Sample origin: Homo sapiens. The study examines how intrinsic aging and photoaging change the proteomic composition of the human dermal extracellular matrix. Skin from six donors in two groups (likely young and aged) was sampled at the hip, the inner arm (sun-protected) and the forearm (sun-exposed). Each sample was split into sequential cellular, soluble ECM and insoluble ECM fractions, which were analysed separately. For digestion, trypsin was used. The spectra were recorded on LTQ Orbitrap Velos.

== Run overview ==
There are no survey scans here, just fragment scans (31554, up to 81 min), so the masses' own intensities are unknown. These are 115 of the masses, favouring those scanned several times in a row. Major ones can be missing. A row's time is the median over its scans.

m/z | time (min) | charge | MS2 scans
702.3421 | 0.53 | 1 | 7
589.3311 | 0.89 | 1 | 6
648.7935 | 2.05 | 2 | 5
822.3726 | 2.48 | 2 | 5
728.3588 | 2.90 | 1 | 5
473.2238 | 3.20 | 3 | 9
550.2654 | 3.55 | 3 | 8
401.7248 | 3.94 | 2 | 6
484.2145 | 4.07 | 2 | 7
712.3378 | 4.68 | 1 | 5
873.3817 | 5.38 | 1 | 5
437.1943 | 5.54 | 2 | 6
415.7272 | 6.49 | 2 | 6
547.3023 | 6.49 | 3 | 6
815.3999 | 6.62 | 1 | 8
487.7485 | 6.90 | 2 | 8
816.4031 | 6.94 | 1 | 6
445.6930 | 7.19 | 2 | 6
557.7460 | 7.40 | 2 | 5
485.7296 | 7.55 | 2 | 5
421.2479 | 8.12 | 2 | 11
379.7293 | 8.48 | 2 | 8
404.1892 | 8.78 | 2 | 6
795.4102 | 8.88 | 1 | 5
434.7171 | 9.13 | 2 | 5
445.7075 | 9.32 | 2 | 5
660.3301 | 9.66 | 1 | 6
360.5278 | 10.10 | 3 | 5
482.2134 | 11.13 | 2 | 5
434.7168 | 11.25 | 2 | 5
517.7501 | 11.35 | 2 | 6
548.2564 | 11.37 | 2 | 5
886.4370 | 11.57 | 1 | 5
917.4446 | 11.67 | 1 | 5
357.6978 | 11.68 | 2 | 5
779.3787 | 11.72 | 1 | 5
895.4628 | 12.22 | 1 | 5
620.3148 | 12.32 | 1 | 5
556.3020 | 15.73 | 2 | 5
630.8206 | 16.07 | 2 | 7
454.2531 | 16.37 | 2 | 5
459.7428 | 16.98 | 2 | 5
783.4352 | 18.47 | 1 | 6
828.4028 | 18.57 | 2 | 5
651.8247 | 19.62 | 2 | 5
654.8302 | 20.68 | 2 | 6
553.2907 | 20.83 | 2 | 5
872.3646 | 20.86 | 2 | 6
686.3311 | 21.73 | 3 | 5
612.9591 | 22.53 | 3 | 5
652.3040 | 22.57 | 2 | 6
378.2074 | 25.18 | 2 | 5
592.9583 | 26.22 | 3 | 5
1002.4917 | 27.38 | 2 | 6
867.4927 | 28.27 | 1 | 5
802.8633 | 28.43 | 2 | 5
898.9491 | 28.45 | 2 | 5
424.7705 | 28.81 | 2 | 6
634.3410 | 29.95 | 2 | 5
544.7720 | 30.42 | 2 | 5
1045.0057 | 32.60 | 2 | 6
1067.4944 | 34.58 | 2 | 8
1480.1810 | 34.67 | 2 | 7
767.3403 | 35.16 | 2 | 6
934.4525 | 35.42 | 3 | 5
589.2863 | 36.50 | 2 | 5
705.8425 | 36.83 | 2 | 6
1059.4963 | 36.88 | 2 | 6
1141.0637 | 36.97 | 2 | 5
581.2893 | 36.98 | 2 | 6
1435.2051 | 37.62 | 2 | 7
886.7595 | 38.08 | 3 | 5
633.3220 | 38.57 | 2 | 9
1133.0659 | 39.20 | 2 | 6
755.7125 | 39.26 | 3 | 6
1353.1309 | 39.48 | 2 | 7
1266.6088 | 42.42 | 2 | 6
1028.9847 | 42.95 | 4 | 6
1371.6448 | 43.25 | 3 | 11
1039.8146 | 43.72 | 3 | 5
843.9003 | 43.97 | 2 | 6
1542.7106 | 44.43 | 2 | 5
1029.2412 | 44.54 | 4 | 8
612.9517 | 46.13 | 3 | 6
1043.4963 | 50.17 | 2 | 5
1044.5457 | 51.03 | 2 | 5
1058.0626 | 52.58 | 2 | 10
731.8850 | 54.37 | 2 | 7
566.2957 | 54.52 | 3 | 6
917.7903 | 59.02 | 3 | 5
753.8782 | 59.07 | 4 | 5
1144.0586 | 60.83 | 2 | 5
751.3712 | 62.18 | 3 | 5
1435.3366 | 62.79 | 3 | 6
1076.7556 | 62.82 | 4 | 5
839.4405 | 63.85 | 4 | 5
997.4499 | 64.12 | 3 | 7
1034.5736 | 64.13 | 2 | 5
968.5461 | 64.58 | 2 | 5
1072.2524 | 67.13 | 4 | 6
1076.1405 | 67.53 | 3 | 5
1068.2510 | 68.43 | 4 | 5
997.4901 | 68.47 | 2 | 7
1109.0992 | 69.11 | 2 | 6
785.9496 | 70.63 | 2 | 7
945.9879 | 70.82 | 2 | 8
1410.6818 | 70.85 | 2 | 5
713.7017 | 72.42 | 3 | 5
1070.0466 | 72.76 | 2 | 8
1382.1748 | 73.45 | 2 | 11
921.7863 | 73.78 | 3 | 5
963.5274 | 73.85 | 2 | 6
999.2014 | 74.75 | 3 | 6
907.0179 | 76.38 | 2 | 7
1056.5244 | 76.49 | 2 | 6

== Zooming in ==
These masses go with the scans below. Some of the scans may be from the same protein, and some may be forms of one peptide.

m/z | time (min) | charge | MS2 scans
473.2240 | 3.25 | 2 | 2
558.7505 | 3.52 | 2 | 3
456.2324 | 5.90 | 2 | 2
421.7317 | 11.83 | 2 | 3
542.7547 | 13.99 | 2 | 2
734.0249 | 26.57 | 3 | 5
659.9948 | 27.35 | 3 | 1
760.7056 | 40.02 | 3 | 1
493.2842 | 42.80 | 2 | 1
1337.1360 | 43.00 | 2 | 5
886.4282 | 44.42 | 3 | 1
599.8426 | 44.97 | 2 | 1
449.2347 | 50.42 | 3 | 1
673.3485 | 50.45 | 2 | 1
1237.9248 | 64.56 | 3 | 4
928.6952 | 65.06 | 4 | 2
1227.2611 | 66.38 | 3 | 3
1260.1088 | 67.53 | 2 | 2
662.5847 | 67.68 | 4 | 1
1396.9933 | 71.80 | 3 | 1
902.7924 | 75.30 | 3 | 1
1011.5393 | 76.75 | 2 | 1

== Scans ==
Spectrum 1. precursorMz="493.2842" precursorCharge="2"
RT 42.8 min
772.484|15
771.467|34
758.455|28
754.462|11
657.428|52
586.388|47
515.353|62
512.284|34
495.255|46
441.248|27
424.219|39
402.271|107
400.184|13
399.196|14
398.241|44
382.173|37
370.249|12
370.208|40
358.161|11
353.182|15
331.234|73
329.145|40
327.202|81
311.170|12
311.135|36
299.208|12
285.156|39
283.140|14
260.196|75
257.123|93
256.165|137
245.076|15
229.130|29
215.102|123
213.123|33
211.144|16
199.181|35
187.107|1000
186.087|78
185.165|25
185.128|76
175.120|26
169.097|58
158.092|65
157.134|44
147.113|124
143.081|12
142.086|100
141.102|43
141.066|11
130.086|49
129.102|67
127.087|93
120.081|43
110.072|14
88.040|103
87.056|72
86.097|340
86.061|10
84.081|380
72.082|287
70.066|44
Proposed sequence: DVNAAIAAIK (prob. 90%)
Source protein: Tubulin alpha-4A chain (TUBA4A, P68366)
Peak assignments: a2 at 187.107, K-NH3 immonium at 84.081, L/I immonium at 86.097, V immonium at 72.082, int. AAI at 256.165, y1 at 147.113, b2 at 215.102, y4 at 402.271, a1 at 88.040, int. NAA at 257.123, int. AAIA at 327.202, int. NA at 186.087, int. AI at 185.128, y2 at 260.196, y3 at 331.234, N immonium at 87.056, y1-H2O at 129.102, int. NA-CO at 158.092, y5 at 515.353, y7 at 657.428, y1-NH3 at 130.086, y6 at 586.388, int. AI-CO at 157.134, int. NAAI at 370.208, b3 at 329.145, int. VNA at 285.156, b4-H2O at 382.173, b3-H2O at 311.135, y8 at 771.467, b4 at 400.184, int. AA at 143.081

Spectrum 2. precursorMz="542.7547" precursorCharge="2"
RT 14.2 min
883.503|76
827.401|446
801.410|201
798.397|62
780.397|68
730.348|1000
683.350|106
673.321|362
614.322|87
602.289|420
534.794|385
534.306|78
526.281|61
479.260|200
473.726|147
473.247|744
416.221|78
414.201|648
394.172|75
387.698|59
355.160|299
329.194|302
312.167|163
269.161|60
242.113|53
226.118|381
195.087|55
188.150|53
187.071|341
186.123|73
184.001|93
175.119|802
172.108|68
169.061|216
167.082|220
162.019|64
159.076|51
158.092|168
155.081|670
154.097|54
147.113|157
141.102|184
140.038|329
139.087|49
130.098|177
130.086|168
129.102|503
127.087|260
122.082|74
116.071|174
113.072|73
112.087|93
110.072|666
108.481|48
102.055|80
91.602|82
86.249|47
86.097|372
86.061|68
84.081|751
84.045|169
Proposed sequence: EGAPGAEGSPGR (prob. 99%)
Source protein: Collagen alpha-1(I) chain (COL1A1, P02452)
Peak assignments: y8 at 730.348, y1 at 175.119, y5 at 473.247, int. PG at 155.081, y9²⁺ at 414.201, y9 at 827.401, y6 at 602.289, int. GAP at 226.118, y7 at 673.321, b2 at 187.071, y3 at 329.194, b4 at 355.160, int. PG-CO at 127.087, b2-H2O at 169.061, E-H2O immonium at 84.045, y1-NH3 at 158.092, y3-NH3 at 312.167, R-NH3 immonium at 112.087, a1 at 102.055, y4 at 416.221, b5-H2O at 394.172, int. GSP at 242.113, a2 at 159.076

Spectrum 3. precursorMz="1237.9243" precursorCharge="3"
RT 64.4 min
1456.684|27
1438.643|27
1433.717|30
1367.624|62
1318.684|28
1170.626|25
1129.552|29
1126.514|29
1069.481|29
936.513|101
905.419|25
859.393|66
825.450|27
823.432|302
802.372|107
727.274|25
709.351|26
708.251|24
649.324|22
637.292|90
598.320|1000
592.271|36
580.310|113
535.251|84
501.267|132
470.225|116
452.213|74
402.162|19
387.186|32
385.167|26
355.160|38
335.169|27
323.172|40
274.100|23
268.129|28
Proposed sequence: TGDAGPVGP(ox)P(ox)GPP(ox)GPPGP(ox)PGPPSAGFDFSFLPQPPQEK (prob. 15%); TGDAGPVGP(ox)P(ox)GPPGPP(ox)GP(ox)PGPPSAGFDFSFLPQPPQEK (prob. 15%)
Too few site-determining ions to place the modification firmly.
Source protein: Collagen alpha-1(I) chain (COL1A1, P02452), if the peptide is right
Peak assignments for the first candidate: y5 at 598.320, y7 at 823.432, y4 at 501.267, y5-H2O at 580.310, y8 at 936.513, b8-H2O at 637.292, int. P(ox)GPP(ox)GP at 535.251, int. PPQE at 452.213, int. PQP at 323.172, int. PQE at 355.160, y3-NH3 at 387.186, int. P(ox)GP at 268.129, b17 at 1456.684, b17-H2O at 1438.643, y6-NH3 at 709.351, y10 at 1170.626, b3 at 274.100, b5 at 402.162

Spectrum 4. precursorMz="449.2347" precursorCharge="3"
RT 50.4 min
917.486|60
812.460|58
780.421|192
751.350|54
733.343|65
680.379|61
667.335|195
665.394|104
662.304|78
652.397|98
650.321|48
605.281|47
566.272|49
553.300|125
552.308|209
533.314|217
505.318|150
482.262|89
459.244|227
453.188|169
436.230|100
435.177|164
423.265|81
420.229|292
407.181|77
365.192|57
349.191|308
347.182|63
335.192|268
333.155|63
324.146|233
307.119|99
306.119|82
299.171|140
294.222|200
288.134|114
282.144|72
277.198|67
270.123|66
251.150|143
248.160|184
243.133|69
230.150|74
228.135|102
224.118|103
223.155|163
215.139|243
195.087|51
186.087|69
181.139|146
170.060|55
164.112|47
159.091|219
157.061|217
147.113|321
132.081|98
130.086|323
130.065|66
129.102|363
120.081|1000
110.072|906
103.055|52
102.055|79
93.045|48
Proposed sequence: IEWHLNAFSTK (prob. 99%)
Source protein: Collagen alpha-1(XIV) chain (COL14A1, Q05707)
Peak assignments: F immonium at 120.081, H immonium at 110.072, y1-H2O at 129.102, y1-NH3 at 130.086, y1 at 147.113, y3 at 335.192, a2 at 215.139, int. WH at 324.146, y8²⁺ at 459.244, y3-H2O²⁺ at 159.091, y6 at 667.335, y7 at 780.421, y2 at 248.160, int. EWH at 453.188, int. EWH-H2O at 435.177, int. HL-CO at 223.155, int. HL at 251.150, int. LNA at 299.171, y5 at 553.300, int. LN at 228.135, int. HLNA at 436.230, y4 at 482.262, E immonium at 102.055, y2-H2O at 230.150, int. NA at 186.087, b2 at 243.133, int. NAF at 333.155, y8 at 917.486, int. HLN at 365.192, b4 at 566.272, y6-NH3 at 650.321

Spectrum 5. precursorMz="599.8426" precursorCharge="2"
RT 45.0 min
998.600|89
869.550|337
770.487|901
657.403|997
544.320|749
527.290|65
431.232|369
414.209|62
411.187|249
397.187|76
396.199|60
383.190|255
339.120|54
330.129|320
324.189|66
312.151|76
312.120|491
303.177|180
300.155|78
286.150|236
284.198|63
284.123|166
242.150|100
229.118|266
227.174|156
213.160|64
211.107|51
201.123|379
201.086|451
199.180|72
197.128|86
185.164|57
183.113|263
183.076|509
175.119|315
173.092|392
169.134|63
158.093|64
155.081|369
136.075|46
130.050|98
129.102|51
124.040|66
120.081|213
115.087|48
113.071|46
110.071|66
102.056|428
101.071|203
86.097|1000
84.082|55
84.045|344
Proposed sequence: EAEVLLLQQR (prob. 99%)
Source protein: Periplakin (PPL, O60437)
Peak assignments: L/I immonium at 86.097, y5 at 657.403, y6 at 770.487, y4 at 544.320, b2-H2O at 183.076, b3-H2O at 312.120, b2 at 201.086, a1 at 102.056, a2 at 173.092, int. EV-CO at 201.123, y3 at 431.232, E-H2O immonium at 84.045, y7 at 869.550, b3 at 330.129, y1 at 175.119, int. EV at 229.118, b4-H2O at 411.187, y2-NH3 at 286.150, Q immonium at 101.071, y2 at 303.177, int. LL at 227.174, int. LQ at 242.150, y8 at 998.600, int. AEV at 300.155, int. LL-CO at 199.180, y4-NH3 at 527.290, y1-NH3 at 158.093, int. VL at 213.160, y3-NH3 at 414.209, int. VL-CO at 185.164, int. EV-H2O at 211.107

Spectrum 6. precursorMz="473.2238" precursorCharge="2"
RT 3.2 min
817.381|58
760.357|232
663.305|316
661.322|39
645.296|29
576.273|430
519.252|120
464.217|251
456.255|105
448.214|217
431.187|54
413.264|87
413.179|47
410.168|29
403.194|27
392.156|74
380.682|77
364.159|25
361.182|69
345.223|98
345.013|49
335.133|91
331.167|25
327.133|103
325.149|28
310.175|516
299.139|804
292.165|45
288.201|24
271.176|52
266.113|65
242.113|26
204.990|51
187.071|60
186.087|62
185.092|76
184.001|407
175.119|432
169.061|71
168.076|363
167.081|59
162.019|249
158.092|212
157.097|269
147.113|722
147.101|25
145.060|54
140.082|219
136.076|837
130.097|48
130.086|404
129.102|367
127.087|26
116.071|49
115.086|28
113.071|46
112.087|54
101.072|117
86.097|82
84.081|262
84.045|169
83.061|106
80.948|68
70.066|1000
Proposed sequence: QGPSGASGER (prob. 99%)
Source protein: Collagen alpha-1(I) chain (COL1A1, P02452)
Peak assignments: P immonium at 70.066, y1 at 175.119, y6 at 576.273, b2-H2O at 168.076, y7 at 663.305, p-H2O²⁺ at 464.217, y8 at 760.357, y4 at 448.214, a2 at 158.092, E-H2O immonium at 84.045, y5 at 519.252, a1 at 101.072, y8²⁺ at 380.682, b2-NH3 at 169.061, y3 at 361.182, b3-NH3 at 266.113, b2 at 186.087, y9 at 817.381, R-NH3 immonium at 112.087, y4-NH3 at 431.187, y7-H2O at 645.296, b5-NH3 at 410.168, int. GPS at 242.113

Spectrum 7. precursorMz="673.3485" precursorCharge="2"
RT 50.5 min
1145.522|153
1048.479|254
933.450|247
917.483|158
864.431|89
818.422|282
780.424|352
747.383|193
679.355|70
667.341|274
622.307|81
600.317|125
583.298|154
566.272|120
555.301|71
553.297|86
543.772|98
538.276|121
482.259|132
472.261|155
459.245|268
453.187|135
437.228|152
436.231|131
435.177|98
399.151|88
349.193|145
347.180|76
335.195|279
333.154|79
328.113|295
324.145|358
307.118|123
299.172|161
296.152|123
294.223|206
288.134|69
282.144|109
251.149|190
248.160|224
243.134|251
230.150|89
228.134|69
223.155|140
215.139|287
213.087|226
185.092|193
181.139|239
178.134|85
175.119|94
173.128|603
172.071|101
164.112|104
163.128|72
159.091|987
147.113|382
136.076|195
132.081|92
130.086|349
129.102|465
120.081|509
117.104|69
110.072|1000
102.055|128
Same neutral mass as scan 4, in a different charge state and at about the same time. The peaks in common include scan 4's y2, y3, y4, y5, y6, y7, y8 and y8²⁺.
Proposed sequence: IEWHLNAFSTK (prob. 99%)
Source protein: Collagen alpha-1(XIV) chain (COL14A1, Q05707)
Peak assignments: H immonium at 110.072, W immonium at 159.091, F immonium at 120.081, y1-H2O at 129.102, y1 at 147.113, int. WH at 324.145, y7 at 780.424, y1-NH3 at 130.086, a2 at 215.139, y3 at 335.195, y6 at 667.341, y8²⁺ at 459.245, b2 at 243.134, y2 at 248.160, int. HL at 251.149, int. LNA at 299.172, y8 at 917.483, int. WHL at 437.228, int. HL-CO at 223.155, int. EWH at 453.187, y4 at 482.259, int. HLNA at 436.231, E immonium at 102.055, int. WH-CO at 296.152, a4 at 538.276, b4 at 566.272, y9-NH3²⁺ at 543.772, int. EWH-H2O at 435.177, y2-H2O at 230.150, b7 at 864.431, y5 at 553.297, int. NAF at 333.154, b5 at 679.355, int. LN at 228.134

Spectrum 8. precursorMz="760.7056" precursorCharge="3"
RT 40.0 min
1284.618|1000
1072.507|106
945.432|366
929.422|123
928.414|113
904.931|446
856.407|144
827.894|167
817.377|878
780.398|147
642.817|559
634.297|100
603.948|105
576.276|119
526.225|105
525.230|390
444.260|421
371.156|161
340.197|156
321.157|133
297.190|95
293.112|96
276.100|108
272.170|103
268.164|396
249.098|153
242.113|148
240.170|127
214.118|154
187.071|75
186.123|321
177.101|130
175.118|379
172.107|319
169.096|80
Proposed sequence: GFPGLPGPSGEPGK(cam)QGPSGASGER (prob. 40%)
Source protein: Collagen alpha-1(I) chain (COL1A1, P02452), if the peptide is right
Peak assignments: y13 at 1284.618, y9 at 817.377, y13²⁺ at 642.817, y19²⁺ at 904.931, int. PGL at 268.164, int. PGPSGE at 525.230, y1 at 175.118, y10 at 945.432, y17²⁺ at 827.894, int. PSGE at 371.156, int. PGK(cam) at 340.197, int. GPS at 242.113, y18²⁺ at 856.407, a2 at 177.101, y10-NH3+i at 929.422, y6 at 576.276, y10-NH3 at 928.414, y13-NH3²⁺ at 634.297, int. GE at 187.071

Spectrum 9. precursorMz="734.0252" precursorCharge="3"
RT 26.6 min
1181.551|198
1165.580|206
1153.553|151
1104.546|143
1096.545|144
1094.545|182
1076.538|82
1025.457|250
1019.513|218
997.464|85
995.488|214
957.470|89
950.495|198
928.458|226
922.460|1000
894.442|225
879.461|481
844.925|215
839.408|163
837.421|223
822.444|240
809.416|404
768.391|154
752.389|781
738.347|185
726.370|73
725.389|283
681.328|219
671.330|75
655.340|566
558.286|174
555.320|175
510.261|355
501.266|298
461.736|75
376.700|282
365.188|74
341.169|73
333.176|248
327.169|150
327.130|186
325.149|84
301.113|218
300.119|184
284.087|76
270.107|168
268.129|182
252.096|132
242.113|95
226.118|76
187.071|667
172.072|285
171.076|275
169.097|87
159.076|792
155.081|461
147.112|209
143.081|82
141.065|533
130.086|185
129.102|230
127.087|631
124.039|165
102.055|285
Proposed sequence: GETGPAGRP(ox)GEVGPP(ox)GPPGPAGEK (prob. 70%)
Source protein: Collagen alpha-1(I) chain (COL1A1, P02452), if the peptide is right
Peak assignments: y10 at 922.460, a2 at 159.076, y8 at 752.389, b2 at 187.071, int. GP-CO at 127.087, y7 at 655.340, int. GP at 155.081, y9 at 809.416, y11²⁺ at 510.261, y5 at 501.266, E immonium at 102.055, y8²⁺ at 376.700, int. P(ox)G at 171.076, b11 at 1025.457, y3 at 333.176, y1-H2O at 129.102, y20²⁺ at 928.458, y11 at 1019.513, y1 at 147.112, b13 at 1181.551, b4-H2O at 327.130, y1-NH3 at 130.086, int. P(ox)GE at 300.119, int. GPP(ox) at 268.129, y6 at 558.286, b3-H2O at 270.107, b9 at 839.408, a13 at 1153.553, int. PA at 169.097, a11 at 997.464, int. GPP(ox)G at 325.149, y12 at 1076.538, int. P(ox)G-CO at 143.081, int. GPA at 226.118, y10²⁺ at 461.736

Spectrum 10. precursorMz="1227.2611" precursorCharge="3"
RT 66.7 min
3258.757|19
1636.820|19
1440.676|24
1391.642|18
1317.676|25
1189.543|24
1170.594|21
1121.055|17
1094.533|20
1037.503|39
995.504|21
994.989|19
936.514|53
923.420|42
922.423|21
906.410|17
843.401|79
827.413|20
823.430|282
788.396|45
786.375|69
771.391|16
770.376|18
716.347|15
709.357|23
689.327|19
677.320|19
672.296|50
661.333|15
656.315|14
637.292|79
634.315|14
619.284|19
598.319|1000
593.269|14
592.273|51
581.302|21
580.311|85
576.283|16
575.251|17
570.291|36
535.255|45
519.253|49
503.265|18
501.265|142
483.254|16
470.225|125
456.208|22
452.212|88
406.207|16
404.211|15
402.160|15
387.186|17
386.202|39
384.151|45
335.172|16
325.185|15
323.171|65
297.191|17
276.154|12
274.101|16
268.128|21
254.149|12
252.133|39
Proposed sequence: TGDAGPVGPP(ox)GPP(ox)GPPGPPGPPSAGFDFSFLPQPPQEK (prob. 30%)
Source protein: Collagen alpha-1(I) chain (COL1A1, P02452), if the peptide is right
Peak assignments: y5 at 598.319, y7 at 823.430, y4 at 501.265, int. PPQE at 452.212, y5-H2O at 580.311, b8-H2O at 637.292, int. PQP at 323.171, y8 at 936.514, int. PP(ox)GPPG at 519.253, b5-H2O at 384.151, int. GPP at 252.133, y3-H2O at 386.202, y11 at 1317.676, b14 at 1189.543, b17 at 1440.676, y6-NH3 at 709.357, b11 at 922.423, int. GPP(ox) at 268.128, y10 at 1170.594, y18²⁺ at 994.989, int. PQPPQE at 677.320, y3-NH3 at 387.186, b3 at 274.101, y4-H2O at 483.254, int. PGPPG at 406.207, b5 at 402.160, int. AGPV at 325.185, y3 at 404.211, y2 at 276.154, int. GPV at 254.149

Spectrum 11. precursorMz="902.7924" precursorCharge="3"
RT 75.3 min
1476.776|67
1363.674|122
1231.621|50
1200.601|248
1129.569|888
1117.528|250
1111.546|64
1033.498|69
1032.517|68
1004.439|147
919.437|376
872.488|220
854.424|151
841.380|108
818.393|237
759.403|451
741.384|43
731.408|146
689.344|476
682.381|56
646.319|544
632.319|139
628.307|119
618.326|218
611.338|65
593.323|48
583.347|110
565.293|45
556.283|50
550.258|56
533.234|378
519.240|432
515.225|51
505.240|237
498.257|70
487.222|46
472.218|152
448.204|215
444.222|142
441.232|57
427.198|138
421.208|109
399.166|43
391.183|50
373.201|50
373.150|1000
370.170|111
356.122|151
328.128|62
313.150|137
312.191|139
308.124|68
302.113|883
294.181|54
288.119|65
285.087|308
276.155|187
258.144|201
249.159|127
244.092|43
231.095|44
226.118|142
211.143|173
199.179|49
Proposed sequence: WDAVPGASGYLILYAPLTEGLAGDEK (prob. 99%)
Source protein: Collagen alpha-1(XIV) chain (COL14A1, Q05707)
Peak assignments: b3 at 373.150, y11 at 1129.569, b2 at 302.113, y7 at 689.344, y5 at 519.240, int. PGASGY at 533.234, y9 at 919.437, b11 at 1117.528, y12 at 1200.601, y8 at 818.393, y4 at 448.204, y2-H2O at 258.144, y2 at 276.155, int. PL at 211.143, b4 at 472.218, b10 at 1004.439, int. PGA at 226.118, a4 at 444.222, y6 at 632.319, int. PLT at 312.191, int. PGAS at 313.150, y13 at 1363.674, int. PGASG at 370.170, int. SGYL at 421.208, b9 at 841.380, int. PLTEG at 498.257, y10 at 1032.517, int. SGY at 308.124, int. PLTEGL at 611.338, int. TEG at 288.119, y11-H2O at 1111.546, int. PLTE at 441.232, int. PLT-H2O at 294.181, y11-H2O²⁺ at 556.283, y3 at 391.183, y11²⁺ at 565.293, int. TE at 231.095, int. AGD at 244.092

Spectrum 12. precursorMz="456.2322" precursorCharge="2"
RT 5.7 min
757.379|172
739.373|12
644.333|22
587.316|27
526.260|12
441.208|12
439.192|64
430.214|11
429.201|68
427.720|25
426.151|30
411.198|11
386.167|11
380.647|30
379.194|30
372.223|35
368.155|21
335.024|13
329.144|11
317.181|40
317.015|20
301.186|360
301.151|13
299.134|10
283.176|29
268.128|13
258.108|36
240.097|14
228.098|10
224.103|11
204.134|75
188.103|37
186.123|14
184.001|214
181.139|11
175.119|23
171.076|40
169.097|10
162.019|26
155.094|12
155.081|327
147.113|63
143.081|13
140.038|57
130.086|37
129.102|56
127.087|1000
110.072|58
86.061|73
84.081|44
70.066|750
Proposed sequence: GPP(ox)GSAGAPGK (prob. 90%)
Source protein: Collagen alpha-1(I) chain (COL1A1, P02452)
Peak assignments: a2 at 127.087, P immonium at 70.066, y3 at 301.186, b2 at 155.081, y9 at 757.379, y2 at 204.134, y1 at 147.113, y1-H2O at 129.102, K-NH3 immonium at 84.081, int. P(ox)G at 171.076, y1-NH3 at 130.086, int. P(ox)GS at 258.108, y4 at 372.223, y9²⁺ at 379.194, y3-H2O at 283.176, y7 at 587.316, y10²⁺ at 427.720, y8 at 644.333, int. P(ox)GS-H2O at 240.097, y2-H2O at 186.123, b3 at 268.128, int. P(ox)G-CO at 143.081, y9-H2O at 739.373, int. P(ox)GSAG at 386.167, int. P(ox)GSA at 329.144, int. AP at 169.097

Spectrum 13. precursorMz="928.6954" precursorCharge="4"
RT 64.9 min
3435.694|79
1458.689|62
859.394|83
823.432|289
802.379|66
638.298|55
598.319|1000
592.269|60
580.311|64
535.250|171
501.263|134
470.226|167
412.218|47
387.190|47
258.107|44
Proposed sequence: unassigned

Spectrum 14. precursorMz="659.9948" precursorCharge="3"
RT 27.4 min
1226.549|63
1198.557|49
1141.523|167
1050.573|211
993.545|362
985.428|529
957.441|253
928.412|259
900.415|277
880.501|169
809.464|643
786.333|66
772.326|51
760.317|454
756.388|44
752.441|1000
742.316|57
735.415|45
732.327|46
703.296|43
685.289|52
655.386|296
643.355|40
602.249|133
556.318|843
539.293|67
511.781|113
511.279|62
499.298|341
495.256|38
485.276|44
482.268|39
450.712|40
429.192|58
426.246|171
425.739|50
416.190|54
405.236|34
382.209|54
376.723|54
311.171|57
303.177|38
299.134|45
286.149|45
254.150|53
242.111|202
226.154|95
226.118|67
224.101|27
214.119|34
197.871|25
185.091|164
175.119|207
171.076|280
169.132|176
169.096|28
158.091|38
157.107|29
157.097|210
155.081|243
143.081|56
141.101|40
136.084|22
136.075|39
Proposed sequence: SGDRGETGPAGP(ox)AGPVGPVGAR (prob. 90%)
Source protein: Collagen alpha-1(I) chain (COL1A1, P02452)
Peak assignments: y8 at 752.441, y6 at 556.318, y9 at 809.464, b11 at 985.428, b8 at 760.317, y11 at 993.545, y5 at 499.298, y7 at 655.386, int. GP(ox) at 171.076, a10 at 900.415, b10 at 928.412, a11 at 957.441, int. GP at 155.081, y12 at 1050.573, int. VG at 157.097, y1 at 175.119, int. AGP(ox) at 242.111, y10 at 880.501, int. P(ox)A at 185.091, b6 at 602.249, y6-NH3 at 539.293, int. GPA at 226.118, b14 at 1226.549, b9²⁺ at 429.192, int. GPVG at 311.171, b8-H2O at 742.316, int. GP(ox)-CO at 143.081, y8²⁺ at 376.723, b4 at 416.190, int. GPV at 254.150, b7-H2O at 685.289, a8 at 732.327, y8-NH3 at 735.415, int. GP(ox)AG at 299.134, y3-NH3 at 286.149, b7 at 703.296, int. PA-CO at 141.101, y5-NH3 at 482.268, y1-NH3 at 158.091, int. P(ox)AGPVG at 495.256, y3 at 303.177, y9²⁺ at 405.236, y1-H2O at 157.107, int. PA at 169.096

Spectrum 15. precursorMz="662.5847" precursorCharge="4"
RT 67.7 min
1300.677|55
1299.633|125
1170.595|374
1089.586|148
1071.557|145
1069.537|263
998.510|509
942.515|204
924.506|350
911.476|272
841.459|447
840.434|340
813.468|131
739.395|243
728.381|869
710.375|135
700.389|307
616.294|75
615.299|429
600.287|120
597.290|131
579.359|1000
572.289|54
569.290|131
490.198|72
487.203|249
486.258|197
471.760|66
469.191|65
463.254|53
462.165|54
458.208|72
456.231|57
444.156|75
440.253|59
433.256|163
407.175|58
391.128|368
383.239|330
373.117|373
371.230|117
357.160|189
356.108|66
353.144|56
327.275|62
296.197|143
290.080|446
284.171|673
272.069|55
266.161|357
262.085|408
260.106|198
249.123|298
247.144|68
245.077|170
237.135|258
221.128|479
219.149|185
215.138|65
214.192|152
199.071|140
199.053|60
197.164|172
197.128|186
Proposed sequence: KIEDELITFVC(cam)ETASATC(cam)PVVHK (prob. 99%)
Source protein: Collagen alpha-1(XIV) chain (COL14A1, Q05707)
Peak assignments: y5 at 579.359, b6 at 728.381, y2 at 284.171, y9 at 998.510, int. TF-CO at 221.128, b7 at 841.459, int. C(cam)E at 290.080, b5 at 615.299, int. TC(cam) at 262.085, y11 at 1170.595, int. C(cam)ET-H2O at 373.117, int. C(cam)ET at 391.128, y2-H2O at 266.161, b8-H2O at 924.506, y7 at 840.434, y3 at 383.239, a6 at 700.389, int. TF at 249.123, y8 at 911.476, y10 at 1069.537, int. VH at 237.135, int. IEDE at 487.203, y6 at 739.395, b8 at 942.515, int. VC(cam) at 260.106, b4 at 486.258, int. C(cam)PV at 357.160, int. PV at 197.128, int. FV-CO at 219.149, int. ED at 245.077, int. PVVH at 433.256, a2 at 214.192, b9 at 1089.586, b9-H2O at 1071.557, int. PVV at 296.197, b6-H2O at 710.375, a7 at 813.468, b5-H2O at 597.290, y12 at 1299.633, b3 at 371.230, int. TC(cam)PV at 458.208, int. VC(cam)ET at 490.198, int. FV at 247.144, b8²⁺ at 471.760, int. IT at 215.138, int. FVC(cam) at 407.175, int. C(cam)E-H2O at 272.069, int. C(cam)ETA at 462.165, b8-NH3²⁺ at 463.254

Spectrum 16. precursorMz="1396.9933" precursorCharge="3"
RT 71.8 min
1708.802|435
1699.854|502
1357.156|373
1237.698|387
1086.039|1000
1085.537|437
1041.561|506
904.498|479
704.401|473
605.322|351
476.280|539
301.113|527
Proposed sequence: NADVNELQEIASEPDSTHVYNVAEFDLM(ox)HTVVESLTR (prob. 60%)
Source protein: Collagen alpha-1(XIV) chain (COL14A1, Q05707), if the peptide is right
Peak assignments: y4 at 476.280, b3 at 301.113, y9 at 1041.561, y15-CH4SO at 1699.854, y8 at 904.498, y30-NH3²⁺ at 1708.802, y5 at 605.322

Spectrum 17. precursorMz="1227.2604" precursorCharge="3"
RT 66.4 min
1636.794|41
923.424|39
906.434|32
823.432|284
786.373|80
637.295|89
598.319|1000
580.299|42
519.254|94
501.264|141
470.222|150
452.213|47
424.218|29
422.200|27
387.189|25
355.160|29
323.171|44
Proposed sequence: TGDAGPVGPPGPP(ox)GPP(ox)GPPGPPSAGFDFSFLPQPPQEK (prob. 10%); TGDAGPVGPPGPP(ox)GPPGPP(ox)GPPSAGFDFSFLPQPPQEK (prob. 10%); TGDAGPVGPPGPPGPP(ox)GPP(ox)GPPSAGFDFSFLPQPPQEK (prob. 10%)
Too few site-determining ions to place the modification firmly.
Source protein: Collagen alpha-1(I) chain (COL1A1, P02452), if the peptide is right
Peak assignments for the first candidate: y5 at 598.319, y7 at 823.432, y4 at 501.264, int. PPGPP(ox)G at 519.254, b8-H2O at 637.295, int. PPQE at 452.213, int. PQP at 323.171, y5-H2O at 580.299, y14 at 1636.794, b11 at 906.434, int. PQE at 355.160, int. PGPP(ox)G at 422.200, y3-NH3 at 387.189

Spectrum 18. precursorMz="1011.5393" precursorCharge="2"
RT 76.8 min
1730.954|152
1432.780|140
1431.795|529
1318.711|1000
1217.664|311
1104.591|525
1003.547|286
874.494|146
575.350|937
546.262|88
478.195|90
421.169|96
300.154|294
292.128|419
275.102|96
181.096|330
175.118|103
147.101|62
Proposed sequence: YQEGLITLTELADSLLSR (prob. 99%)
Source protein: Isoform 3 of Dystonin (DST, Q03001-3)
Peak assignments: y12 at 1318.711, y5 at 575.350, y13 at 1431.795, y10 at 1104.591, b2 at 292.128, y11 at 1217.664, int. EGL at 300.154, y9 at 1003.547, y16 at 1730.954, y8 at 874.494, y1 at 175.118, b3 at 421.169, b2-NH3 at 275.102, b4 at 478.195

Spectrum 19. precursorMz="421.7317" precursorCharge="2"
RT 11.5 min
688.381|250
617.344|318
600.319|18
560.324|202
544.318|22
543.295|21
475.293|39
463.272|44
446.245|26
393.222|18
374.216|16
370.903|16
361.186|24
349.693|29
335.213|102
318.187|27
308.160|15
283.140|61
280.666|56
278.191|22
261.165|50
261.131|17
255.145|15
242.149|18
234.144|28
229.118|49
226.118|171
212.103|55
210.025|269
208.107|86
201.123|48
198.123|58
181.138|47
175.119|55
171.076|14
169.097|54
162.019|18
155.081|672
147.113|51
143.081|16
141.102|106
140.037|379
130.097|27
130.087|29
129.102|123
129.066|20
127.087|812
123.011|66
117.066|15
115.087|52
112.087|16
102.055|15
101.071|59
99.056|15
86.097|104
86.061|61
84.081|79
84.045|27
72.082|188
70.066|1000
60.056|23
Proposed sequence: GPAGPQGPR(+6) (prob. 99%)
Source protein: Collagen alpha-1(I) chain (COL1A1, P02452)
Peak assignments: P immonium at 70.066, a2 at 127.087, b2 at 155.081, y6 at 617.344, y7 at 688.381, y5 at 560.324, b3 at 226.118, int. PA-CO at 141.102, y3 at 335.213, b3-H2O at 208.107, b4 at 283.140, Q immonium at 101.071, a3 at 198.123, y5²⁺ at 280.666, int. PA at 169.097, y2-NH3 at 261.165, y1 at 181.138, y4 at 463.272, y3-NH3 at 318.187, Q-NH3 immonium at 84.045, y4-NH3 at 446.245, y2 at 278.191, y5-NH3 at 543.295, int. AG at 129.066, y8²⁺ at 393.222, y6-NH3 at 600.319, a4 at 255.145

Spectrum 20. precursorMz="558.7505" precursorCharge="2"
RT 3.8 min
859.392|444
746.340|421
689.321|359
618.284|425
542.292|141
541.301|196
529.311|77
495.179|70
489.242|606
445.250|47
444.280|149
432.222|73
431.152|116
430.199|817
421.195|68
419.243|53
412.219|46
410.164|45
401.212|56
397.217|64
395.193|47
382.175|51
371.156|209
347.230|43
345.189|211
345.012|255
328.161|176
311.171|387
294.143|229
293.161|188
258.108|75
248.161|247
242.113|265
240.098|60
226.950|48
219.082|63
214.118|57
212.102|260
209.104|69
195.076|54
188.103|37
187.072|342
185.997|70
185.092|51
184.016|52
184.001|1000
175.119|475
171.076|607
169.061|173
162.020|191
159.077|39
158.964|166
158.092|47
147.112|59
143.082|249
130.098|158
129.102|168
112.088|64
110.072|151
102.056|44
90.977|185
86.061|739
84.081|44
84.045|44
Relative to scan 2, the neutral mass is about 31.99 Da heavier. Shared peaks include scan 2's b2 and y1. Moved by the same mass, divided by the ion's charge: scan 2's y9 to 859.392, y9²⁺ to 430.199.
Proposed sequence: EGAP(ox)GAEGSP(ox)GR (prob. 75%)
Source protein: Collagen alpha-1(I) chain (COL1A1, P02452), if the peptide is right
Peak assignments: y9²⁺ at 430.199, int. P(ox)G at 171.076, y5 at 489.242, y1 at 175.119, y9 at 859.392, y6 at 618.284, y8 at 746.340, y7 at 689.321, b2 at 187.072, int. GAP(ox) at 242.113, int. P(ox)G-CO at 143.082, y3 at 345.189, b4 at 371.156, y3-NH3 at 328.161, b2-H2O at 169.061, b3 at 258.108, y4 at 432.222, y9-H2O²⁺ at 421.195, R-NH3 immonium at 112.088, b3-H2O at 240.098, int. AP(ox) at 185.092, y1-NH3 at 158.092, b5-H2O at 410.164, E-H2O immonium at 84.045, a1 at 102.056, a2 at 159.077

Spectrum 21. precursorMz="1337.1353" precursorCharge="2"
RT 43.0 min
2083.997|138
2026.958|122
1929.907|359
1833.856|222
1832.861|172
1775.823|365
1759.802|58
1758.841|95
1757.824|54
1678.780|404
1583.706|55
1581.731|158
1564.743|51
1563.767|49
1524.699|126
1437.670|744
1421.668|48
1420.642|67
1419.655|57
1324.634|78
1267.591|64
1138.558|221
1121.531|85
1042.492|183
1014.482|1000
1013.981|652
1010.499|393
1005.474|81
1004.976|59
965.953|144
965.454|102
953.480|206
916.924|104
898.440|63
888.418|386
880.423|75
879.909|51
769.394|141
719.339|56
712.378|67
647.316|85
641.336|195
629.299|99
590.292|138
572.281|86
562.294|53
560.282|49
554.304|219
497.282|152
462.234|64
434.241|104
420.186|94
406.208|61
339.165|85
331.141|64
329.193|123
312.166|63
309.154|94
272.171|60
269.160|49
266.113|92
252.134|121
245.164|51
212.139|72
Proposed sequence: GFSGLQGPPGPPGSP(ox)GEQGPSGASGPAGPR (prob. 90%)
Source protein: Collagen alpha-1(I) chain (COL1A1, P02452)
Peak assignments: y23²⁺+i at 1014.482, y16 at 1437.670, y23²⁺ at 1013.981, y19 at 1678.780, y12 at 1010.499, y20²⁺ at 888.418, y20 at 1775.823, y22 at 1929.907, y21+i at 1833.856, y13 at 1138.558, y6 at 554.304, y11 at 953.480, y7 at 641.336, y24²⁺ at 1042.492, y21 at 1832.861, y18 at 1581.731, y5 at 497.282, y22²⁺+i at 965.953, y9 at 769.394, b6 at 590.292, y24 at 2083.997, y17 at 1524.699, y3 at 329.193, y23 at 2026.958, int. GPP at 252.134, a5 at 434.241, y21²⁺ at 916.924, y22²⁺ at 965.454, b7-H2O at 629.299, y20-H2O+i at 1758.841, int. GPPG at 309.154, b6-H2O at 572.281, y13-NH3 at 1121.531, b7 at 647.316, int. PPGS at 339.165, y23-NH3²⁺ at 1005.474, y15 at 1324.634, b10-H2O at 880.423, y16-NH3 at 1420.642, y8 at 712.378, b5 at 462.234, b4-H2O at 331.141, y14 at 1267.591, y3-NH3 at 312.166, b10 at 898.440, int. PGPPG at 406.208, y2 at 272.171, y23-H2O²⁺ at 1004.976, y16-H2O at 1419.655, y16²⁺ at 719.339, y20-H2O at 1757.824, a6 at 562.294, y20-NH3²⁺ at 879.909

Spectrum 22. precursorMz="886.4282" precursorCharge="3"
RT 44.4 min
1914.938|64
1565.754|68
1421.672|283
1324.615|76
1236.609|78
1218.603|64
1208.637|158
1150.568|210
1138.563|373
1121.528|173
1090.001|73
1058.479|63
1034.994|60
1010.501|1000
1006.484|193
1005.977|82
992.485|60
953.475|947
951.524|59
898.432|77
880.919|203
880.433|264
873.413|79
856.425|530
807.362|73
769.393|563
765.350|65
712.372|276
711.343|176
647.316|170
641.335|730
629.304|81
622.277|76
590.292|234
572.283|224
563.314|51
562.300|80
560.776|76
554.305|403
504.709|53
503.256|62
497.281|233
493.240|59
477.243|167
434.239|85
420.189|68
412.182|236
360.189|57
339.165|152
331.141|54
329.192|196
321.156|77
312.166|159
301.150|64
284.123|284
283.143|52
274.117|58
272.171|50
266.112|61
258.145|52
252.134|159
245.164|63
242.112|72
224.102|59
Relative to scan 21, this peptide measures about 15.99 Da lighter. The peaks in common include scan 21's y6, y7, y8, y9, y11, y12, y13 and y15. Moved by the same mass, divided by the ion's charge: scan 21's y16 to 1421.672, y16²⁺ to 711.343, y20²⁺ to 880.433, y23²⁺ to 1005.977.
Proposed sequence: GFSGLQGPPGPPGSPGEQGPSGASGPAGPR (prob. 99%)
Source protein: Collagen alpha-1(I) chain (COL1A1, P02452)
Peak assignments: y12 at 1010.501, y11 at 953.475, y7 at 641.335, y9 at 769.393, y10 at 856.425, y6 at 554.305, y13 at 1138.563, int. PGE at 284.123, y16 at 1421.672, y8 at 712.372, y20²⁺ at 880.433, int. PGEQ at 412.182, b6 at 590.292, y5 at 497.281, b6-H2O at 572.283, y3 at 329.192, y23²⁺+i at 1006.484, y16²⁺ at 711.343, y13-NH3 at 1121.528, b7 at 647.316, y11²⁺ at 477.243, y3-NH3 at 312.166, int. GPP at 252.134, int. PPGS at 339.165, y23²⁺ at 1005.977, b7-H2O at 629.304, a6 at 562.300, b14 at 1236.609, b10 at 898.432, y15 at 1324.615, y13-H2O²⁺ at 560.776, y25-NH3²⁺ at 1090.001, int. PGS at 242.112, b14-H2O at 1218.603, int. PPGPPG at 503.256, int. PGE-H2O at 266.112, y12-H2O at 992.485, int. PGS-H2O at 224.102, int. PGPPGS at 493.240, b3-H2O at 274.117, b4-H2O at 331.141, int. SGL at 258.145, y2 at 272.171

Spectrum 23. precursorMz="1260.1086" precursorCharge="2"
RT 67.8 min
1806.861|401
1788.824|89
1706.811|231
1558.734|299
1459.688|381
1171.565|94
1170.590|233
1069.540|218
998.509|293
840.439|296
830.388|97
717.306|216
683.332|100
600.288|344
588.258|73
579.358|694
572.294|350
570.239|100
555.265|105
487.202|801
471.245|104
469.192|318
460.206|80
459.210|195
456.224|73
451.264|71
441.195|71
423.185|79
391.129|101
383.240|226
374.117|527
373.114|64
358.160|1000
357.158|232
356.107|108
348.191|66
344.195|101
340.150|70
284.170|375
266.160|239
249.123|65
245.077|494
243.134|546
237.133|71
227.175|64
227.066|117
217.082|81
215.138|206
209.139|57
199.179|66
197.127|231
Relative to scan 15, the neutral mass is about 128.11 Da lighter. Shared peaks include that scan's y2, y3, y5, y7, y9, y10 and y11. Shifted by that mass: scan 15's b4 to 358.160 (b3 here), b5 to 487.202 (b4 here), b6 to 600.288 (b5 here).
Proposed sequence: IEDELITFVC(cam)ETASATC(cam)PVVHK (prob. 99%)
Source protein: Collagen alpha-1(XIV) chain (COL14A1, Q05707)
Peak assignments: b3 at 358.160, b4 at 487.202, y5 at 579.358, b2 at 243.134, int. EDE at 374.117, int. ED at 245.077, y16 at 1806.861, y2 at 284.170, a5 at 572.294, b5 at 600.288, b4-H2O at 469.192, y14 at 1558.734, y7 at 840.439, y9 at 998.509, y2-H2O at 266.160, y11 at 1170.590, int. C(cam)PV at 357.158, int. PV at 197.127, y3 at 383.240, y10 at 1069.540, a2 at 215.138, a4 at 459.210, int. ED-H2O at 227.066, int. EDE-H2O at 356.107, int. DELI at 471.245, int. C(cam)ET at 391.129, y16-H2O at 1788.824, int. ED-CO at 217.082, int. C(cam)PVV at 456.224, int. VH at 237.133, b3-H2O at 340.150, int. TFV at 348.191, int. LI-CO at 199.179, int. TF at 249.123, int. LI at 227.175, int. VH-CO at 209.139

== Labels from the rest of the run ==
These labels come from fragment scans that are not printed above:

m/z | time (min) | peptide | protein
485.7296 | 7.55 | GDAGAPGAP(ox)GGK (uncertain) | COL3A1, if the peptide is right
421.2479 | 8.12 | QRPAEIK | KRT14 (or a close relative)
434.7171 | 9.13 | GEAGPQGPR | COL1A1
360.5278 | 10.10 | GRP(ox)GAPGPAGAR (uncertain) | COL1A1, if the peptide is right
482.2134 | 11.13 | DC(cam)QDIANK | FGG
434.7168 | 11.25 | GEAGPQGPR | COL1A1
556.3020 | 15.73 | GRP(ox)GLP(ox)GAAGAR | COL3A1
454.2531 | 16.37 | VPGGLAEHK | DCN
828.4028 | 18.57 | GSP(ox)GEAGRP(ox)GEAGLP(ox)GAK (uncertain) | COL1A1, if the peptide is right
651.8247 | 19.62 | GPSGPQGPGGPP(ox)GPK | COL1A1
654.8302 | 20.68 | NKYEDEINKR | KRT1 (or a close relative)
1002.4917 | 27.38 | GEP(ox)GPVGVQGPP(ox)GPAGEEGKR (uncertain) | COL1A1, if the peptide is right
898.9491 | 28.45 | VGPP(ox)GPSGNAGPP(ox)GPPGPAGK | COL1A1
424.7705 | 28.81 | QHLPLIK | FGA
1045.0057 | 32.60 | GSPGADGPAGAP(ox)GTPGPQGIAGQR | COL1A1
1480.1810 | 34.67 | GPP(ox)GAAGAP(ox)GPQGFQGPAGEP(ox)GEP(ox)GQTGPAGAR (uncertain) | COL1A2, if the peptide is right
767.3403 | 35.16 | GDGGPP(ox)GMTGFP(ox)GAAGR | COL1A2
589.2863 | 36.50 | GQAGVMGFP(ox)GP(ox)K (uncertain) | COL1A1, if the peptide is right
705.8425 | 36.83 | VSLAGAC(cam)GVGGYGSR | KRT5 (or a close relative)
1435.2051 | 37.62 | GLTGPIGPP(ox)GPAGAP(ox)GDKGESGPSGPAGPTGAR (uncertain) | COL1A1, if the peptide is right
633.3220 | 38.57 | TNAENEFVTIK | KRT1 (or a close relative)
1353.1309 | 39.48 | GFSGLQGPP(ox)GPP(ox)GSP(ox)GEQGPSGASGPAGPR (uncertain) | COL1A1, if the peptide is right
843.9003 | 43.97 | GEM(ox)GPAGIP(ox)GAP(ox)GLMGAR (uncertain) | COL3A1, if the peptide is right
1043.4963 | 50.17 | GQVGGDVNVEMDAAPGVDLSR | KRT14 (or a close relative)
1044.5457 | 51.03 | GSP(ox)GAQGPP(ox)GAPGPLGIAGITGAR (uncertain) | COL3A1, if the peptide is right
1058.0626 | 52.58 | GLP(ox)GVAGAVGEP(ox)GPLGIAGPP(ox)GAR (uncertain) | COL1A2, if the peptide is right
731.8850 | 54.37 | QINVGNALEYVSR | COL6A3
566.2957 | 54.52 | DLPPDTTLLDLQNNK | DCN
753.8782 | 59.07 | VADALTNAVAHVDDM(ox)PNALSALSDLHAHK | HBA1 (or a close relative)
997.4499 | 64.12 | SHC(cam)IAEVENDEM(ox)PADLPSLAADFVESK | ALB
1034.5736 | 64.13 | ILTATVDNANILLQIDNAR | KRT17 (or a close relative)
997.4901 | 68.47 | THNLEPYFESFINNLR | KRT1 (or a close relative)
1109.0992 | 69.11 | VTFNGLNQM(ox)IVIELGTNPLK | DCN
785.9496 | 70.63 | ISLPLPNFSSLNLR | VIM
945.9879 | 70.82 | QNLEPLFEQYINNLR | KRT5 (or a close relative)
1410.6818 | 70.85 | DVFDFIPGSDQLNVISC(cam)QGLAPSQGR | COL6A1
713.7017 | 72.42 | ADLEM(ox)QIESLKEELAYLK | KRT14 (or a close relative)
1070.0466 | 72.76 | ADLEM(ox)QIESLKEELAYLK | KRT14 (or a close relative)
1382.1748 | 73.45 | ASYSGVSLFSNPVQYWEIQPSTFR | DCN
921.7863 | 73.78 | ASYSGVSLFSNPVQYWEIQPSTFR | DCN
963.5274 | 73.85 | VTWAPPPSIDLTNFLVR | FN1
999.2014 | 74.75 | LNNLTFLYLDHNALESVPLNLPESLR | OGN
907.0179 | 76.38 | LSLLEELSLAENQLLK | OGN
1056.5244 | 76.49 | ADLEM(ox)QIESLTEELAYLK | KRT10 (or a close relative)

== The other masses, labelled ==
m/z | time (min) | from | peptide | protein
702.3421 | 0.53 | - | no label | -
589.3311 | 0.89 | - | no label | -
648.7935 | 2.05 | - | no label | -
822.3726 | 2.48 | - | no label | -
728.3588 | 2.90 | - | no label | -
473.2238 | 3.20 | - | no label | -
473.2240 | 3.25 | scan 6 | QGPSGASGER | COL1A1
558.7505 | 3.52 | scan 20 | EGAP(ox)GAEGSP(ox)GR (uncertain) | COL1A1, if the peptide is right
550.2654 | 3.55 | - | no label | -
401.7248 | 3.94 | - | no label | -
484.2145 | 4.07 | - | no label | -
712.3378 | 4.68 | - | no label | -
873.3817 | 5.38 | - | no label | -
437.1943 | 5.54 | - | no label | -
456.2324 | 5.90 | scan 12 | GPP(ox)GSAGAPGK | COL1A1
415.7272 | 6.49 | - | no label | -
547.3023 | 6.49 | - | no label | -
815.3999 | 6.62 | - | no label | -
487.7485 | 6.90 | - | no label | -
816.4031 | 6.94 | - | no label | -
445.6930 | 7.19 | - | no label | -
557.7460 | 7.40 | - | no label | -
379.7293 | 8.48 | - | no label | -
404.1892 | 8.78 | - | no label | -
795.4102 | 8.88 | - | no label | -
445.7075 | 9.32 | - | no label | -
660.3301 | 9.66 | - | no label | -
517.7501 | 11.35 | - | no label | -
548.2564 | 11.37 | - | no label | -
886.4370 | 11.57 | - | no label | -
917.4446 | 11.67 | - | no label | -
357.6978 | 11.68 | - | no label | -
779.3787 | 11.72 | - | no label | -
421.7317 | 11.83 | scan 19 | GPAGPQGPR(+6) | COL1A1
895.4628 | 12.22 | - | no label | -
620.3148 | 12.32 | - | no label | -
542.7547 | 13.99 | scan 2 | EGAPGAEGSPGR | COL1A1
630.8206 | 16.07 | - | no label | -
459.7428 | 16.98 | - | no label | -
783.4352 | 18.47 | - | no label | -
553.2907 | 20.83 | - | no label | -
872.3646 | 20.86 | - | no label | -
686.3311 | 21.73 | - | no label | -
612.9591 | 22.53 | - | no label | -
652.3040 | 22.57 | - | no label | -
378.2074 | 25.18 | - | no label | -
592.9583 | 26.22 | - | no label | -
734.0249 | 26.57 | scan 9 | GETGPAGRP(ox)GEVGPP(ox)GPPGPAGEK (uncertain) | COL1A1, if the peptide is right
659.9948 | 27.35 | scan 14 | SGDRGETGPAGP(ox)AGPVGPVGAR | COL1A1
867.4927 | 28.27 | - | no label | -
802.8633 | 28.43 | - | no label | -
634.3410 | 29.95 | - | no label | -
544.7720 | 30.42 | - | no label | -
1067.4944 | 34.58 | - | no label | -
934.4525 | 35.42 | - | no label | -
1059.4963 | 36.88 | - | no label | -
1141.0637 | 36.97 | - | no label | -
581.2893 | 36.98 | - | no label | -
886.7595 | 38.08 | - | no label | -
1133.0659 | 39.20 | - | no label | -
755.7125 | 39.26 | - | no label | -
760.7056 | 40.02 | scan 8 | GFPGLPGPSGEPGK(cam)QGPSGASGER (only a guess) | COL1A1, if the peptide is right
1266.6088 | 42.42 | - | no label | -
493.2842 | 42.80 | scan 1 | DVNAAIAAIK | TUBA4A
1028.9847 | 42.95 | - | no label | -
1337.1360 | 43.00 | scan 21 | GFSGLQGPPGPPGSP(ox)GEQGPSGASGPAGPR | COL1A1
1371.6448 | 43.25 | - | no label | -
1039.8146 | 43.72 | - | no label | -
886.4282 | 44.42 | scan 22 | GFSGLQGPPGPPGSPGEQGPSGASGPAGPR | COL1A1
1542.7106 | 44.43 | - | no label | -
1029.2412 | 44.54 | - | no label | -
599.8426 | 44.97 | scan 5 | EAEVLLLQQR | PPL
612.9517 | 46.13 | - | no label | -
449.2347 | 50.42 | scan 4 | IEWHLNAFSTK | COL14A1
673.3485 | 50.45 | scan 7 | IEWHLNAFSTK | COL14A1
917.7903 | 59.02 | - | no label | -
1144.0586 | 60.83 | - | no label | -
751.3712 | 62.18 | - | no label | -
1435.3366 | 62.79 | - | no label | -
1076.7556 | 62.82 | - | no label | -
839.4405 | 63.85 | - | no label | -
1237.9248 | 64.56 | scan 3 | TGDAGPVGP(ox)P(ox)GPP(ox)GPPGP(ox)PGPPSAGFDFSFLPQPPQEK (only a guess) | COL1A1, if the peptide is right
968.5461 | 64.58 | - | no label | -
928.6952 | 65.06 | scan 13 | no label | -
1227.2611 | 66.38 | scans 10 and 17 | TGDAGPVGPP(ox)GPP(ox)GPPGPPGPPSAGFDFSFLPQPPQEK (only a guess) | COL1A1, if the peptide is right
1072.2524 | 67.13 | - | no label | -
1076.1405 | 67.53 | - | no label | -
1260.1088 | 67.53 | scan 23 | IEDELITFVC(cam)ETASATC(cam)PVVHK | COL14A1
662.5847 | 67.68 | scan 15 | KIEDELITFVC(cam)ETASATC(cam)PVVHK | COL14A1
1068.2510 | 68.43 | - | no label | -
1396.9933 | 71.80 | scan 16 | NADVNELQEIASEPDSTHVYNVAEFDLM(ox)HTVVESLTR (uncertain) | COL14A1, if the peptide is right
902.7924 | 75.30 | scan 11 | WDAVPGASGYLILYAPLTEGLAGDEK | COL14A1
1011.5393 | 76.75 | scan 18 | YQEGLITLTELADSLLSR | DST

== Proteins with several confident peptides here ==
- Scans 2, 6, 12, 14, 19, 21 and 22: 6 peptides of Collagen alpha-1(I) chain (COL1A1, P02452). These scans cover residues 985-994, 1015-1026, 1063-1093 and 1112-1152 of its 1464 residues. Scans 3, 8, 9, 10, 17 and 20 may belong here too.
- Scans 4, 7, 11, 15 and 23: 4 peptides of Collagen alpha-1(XIV) chain (COL14A1, Q05707). These scans cover residues 208-218, 463-488 and 1200-1222 of its 1796 residues. Scan 16 may belong here too.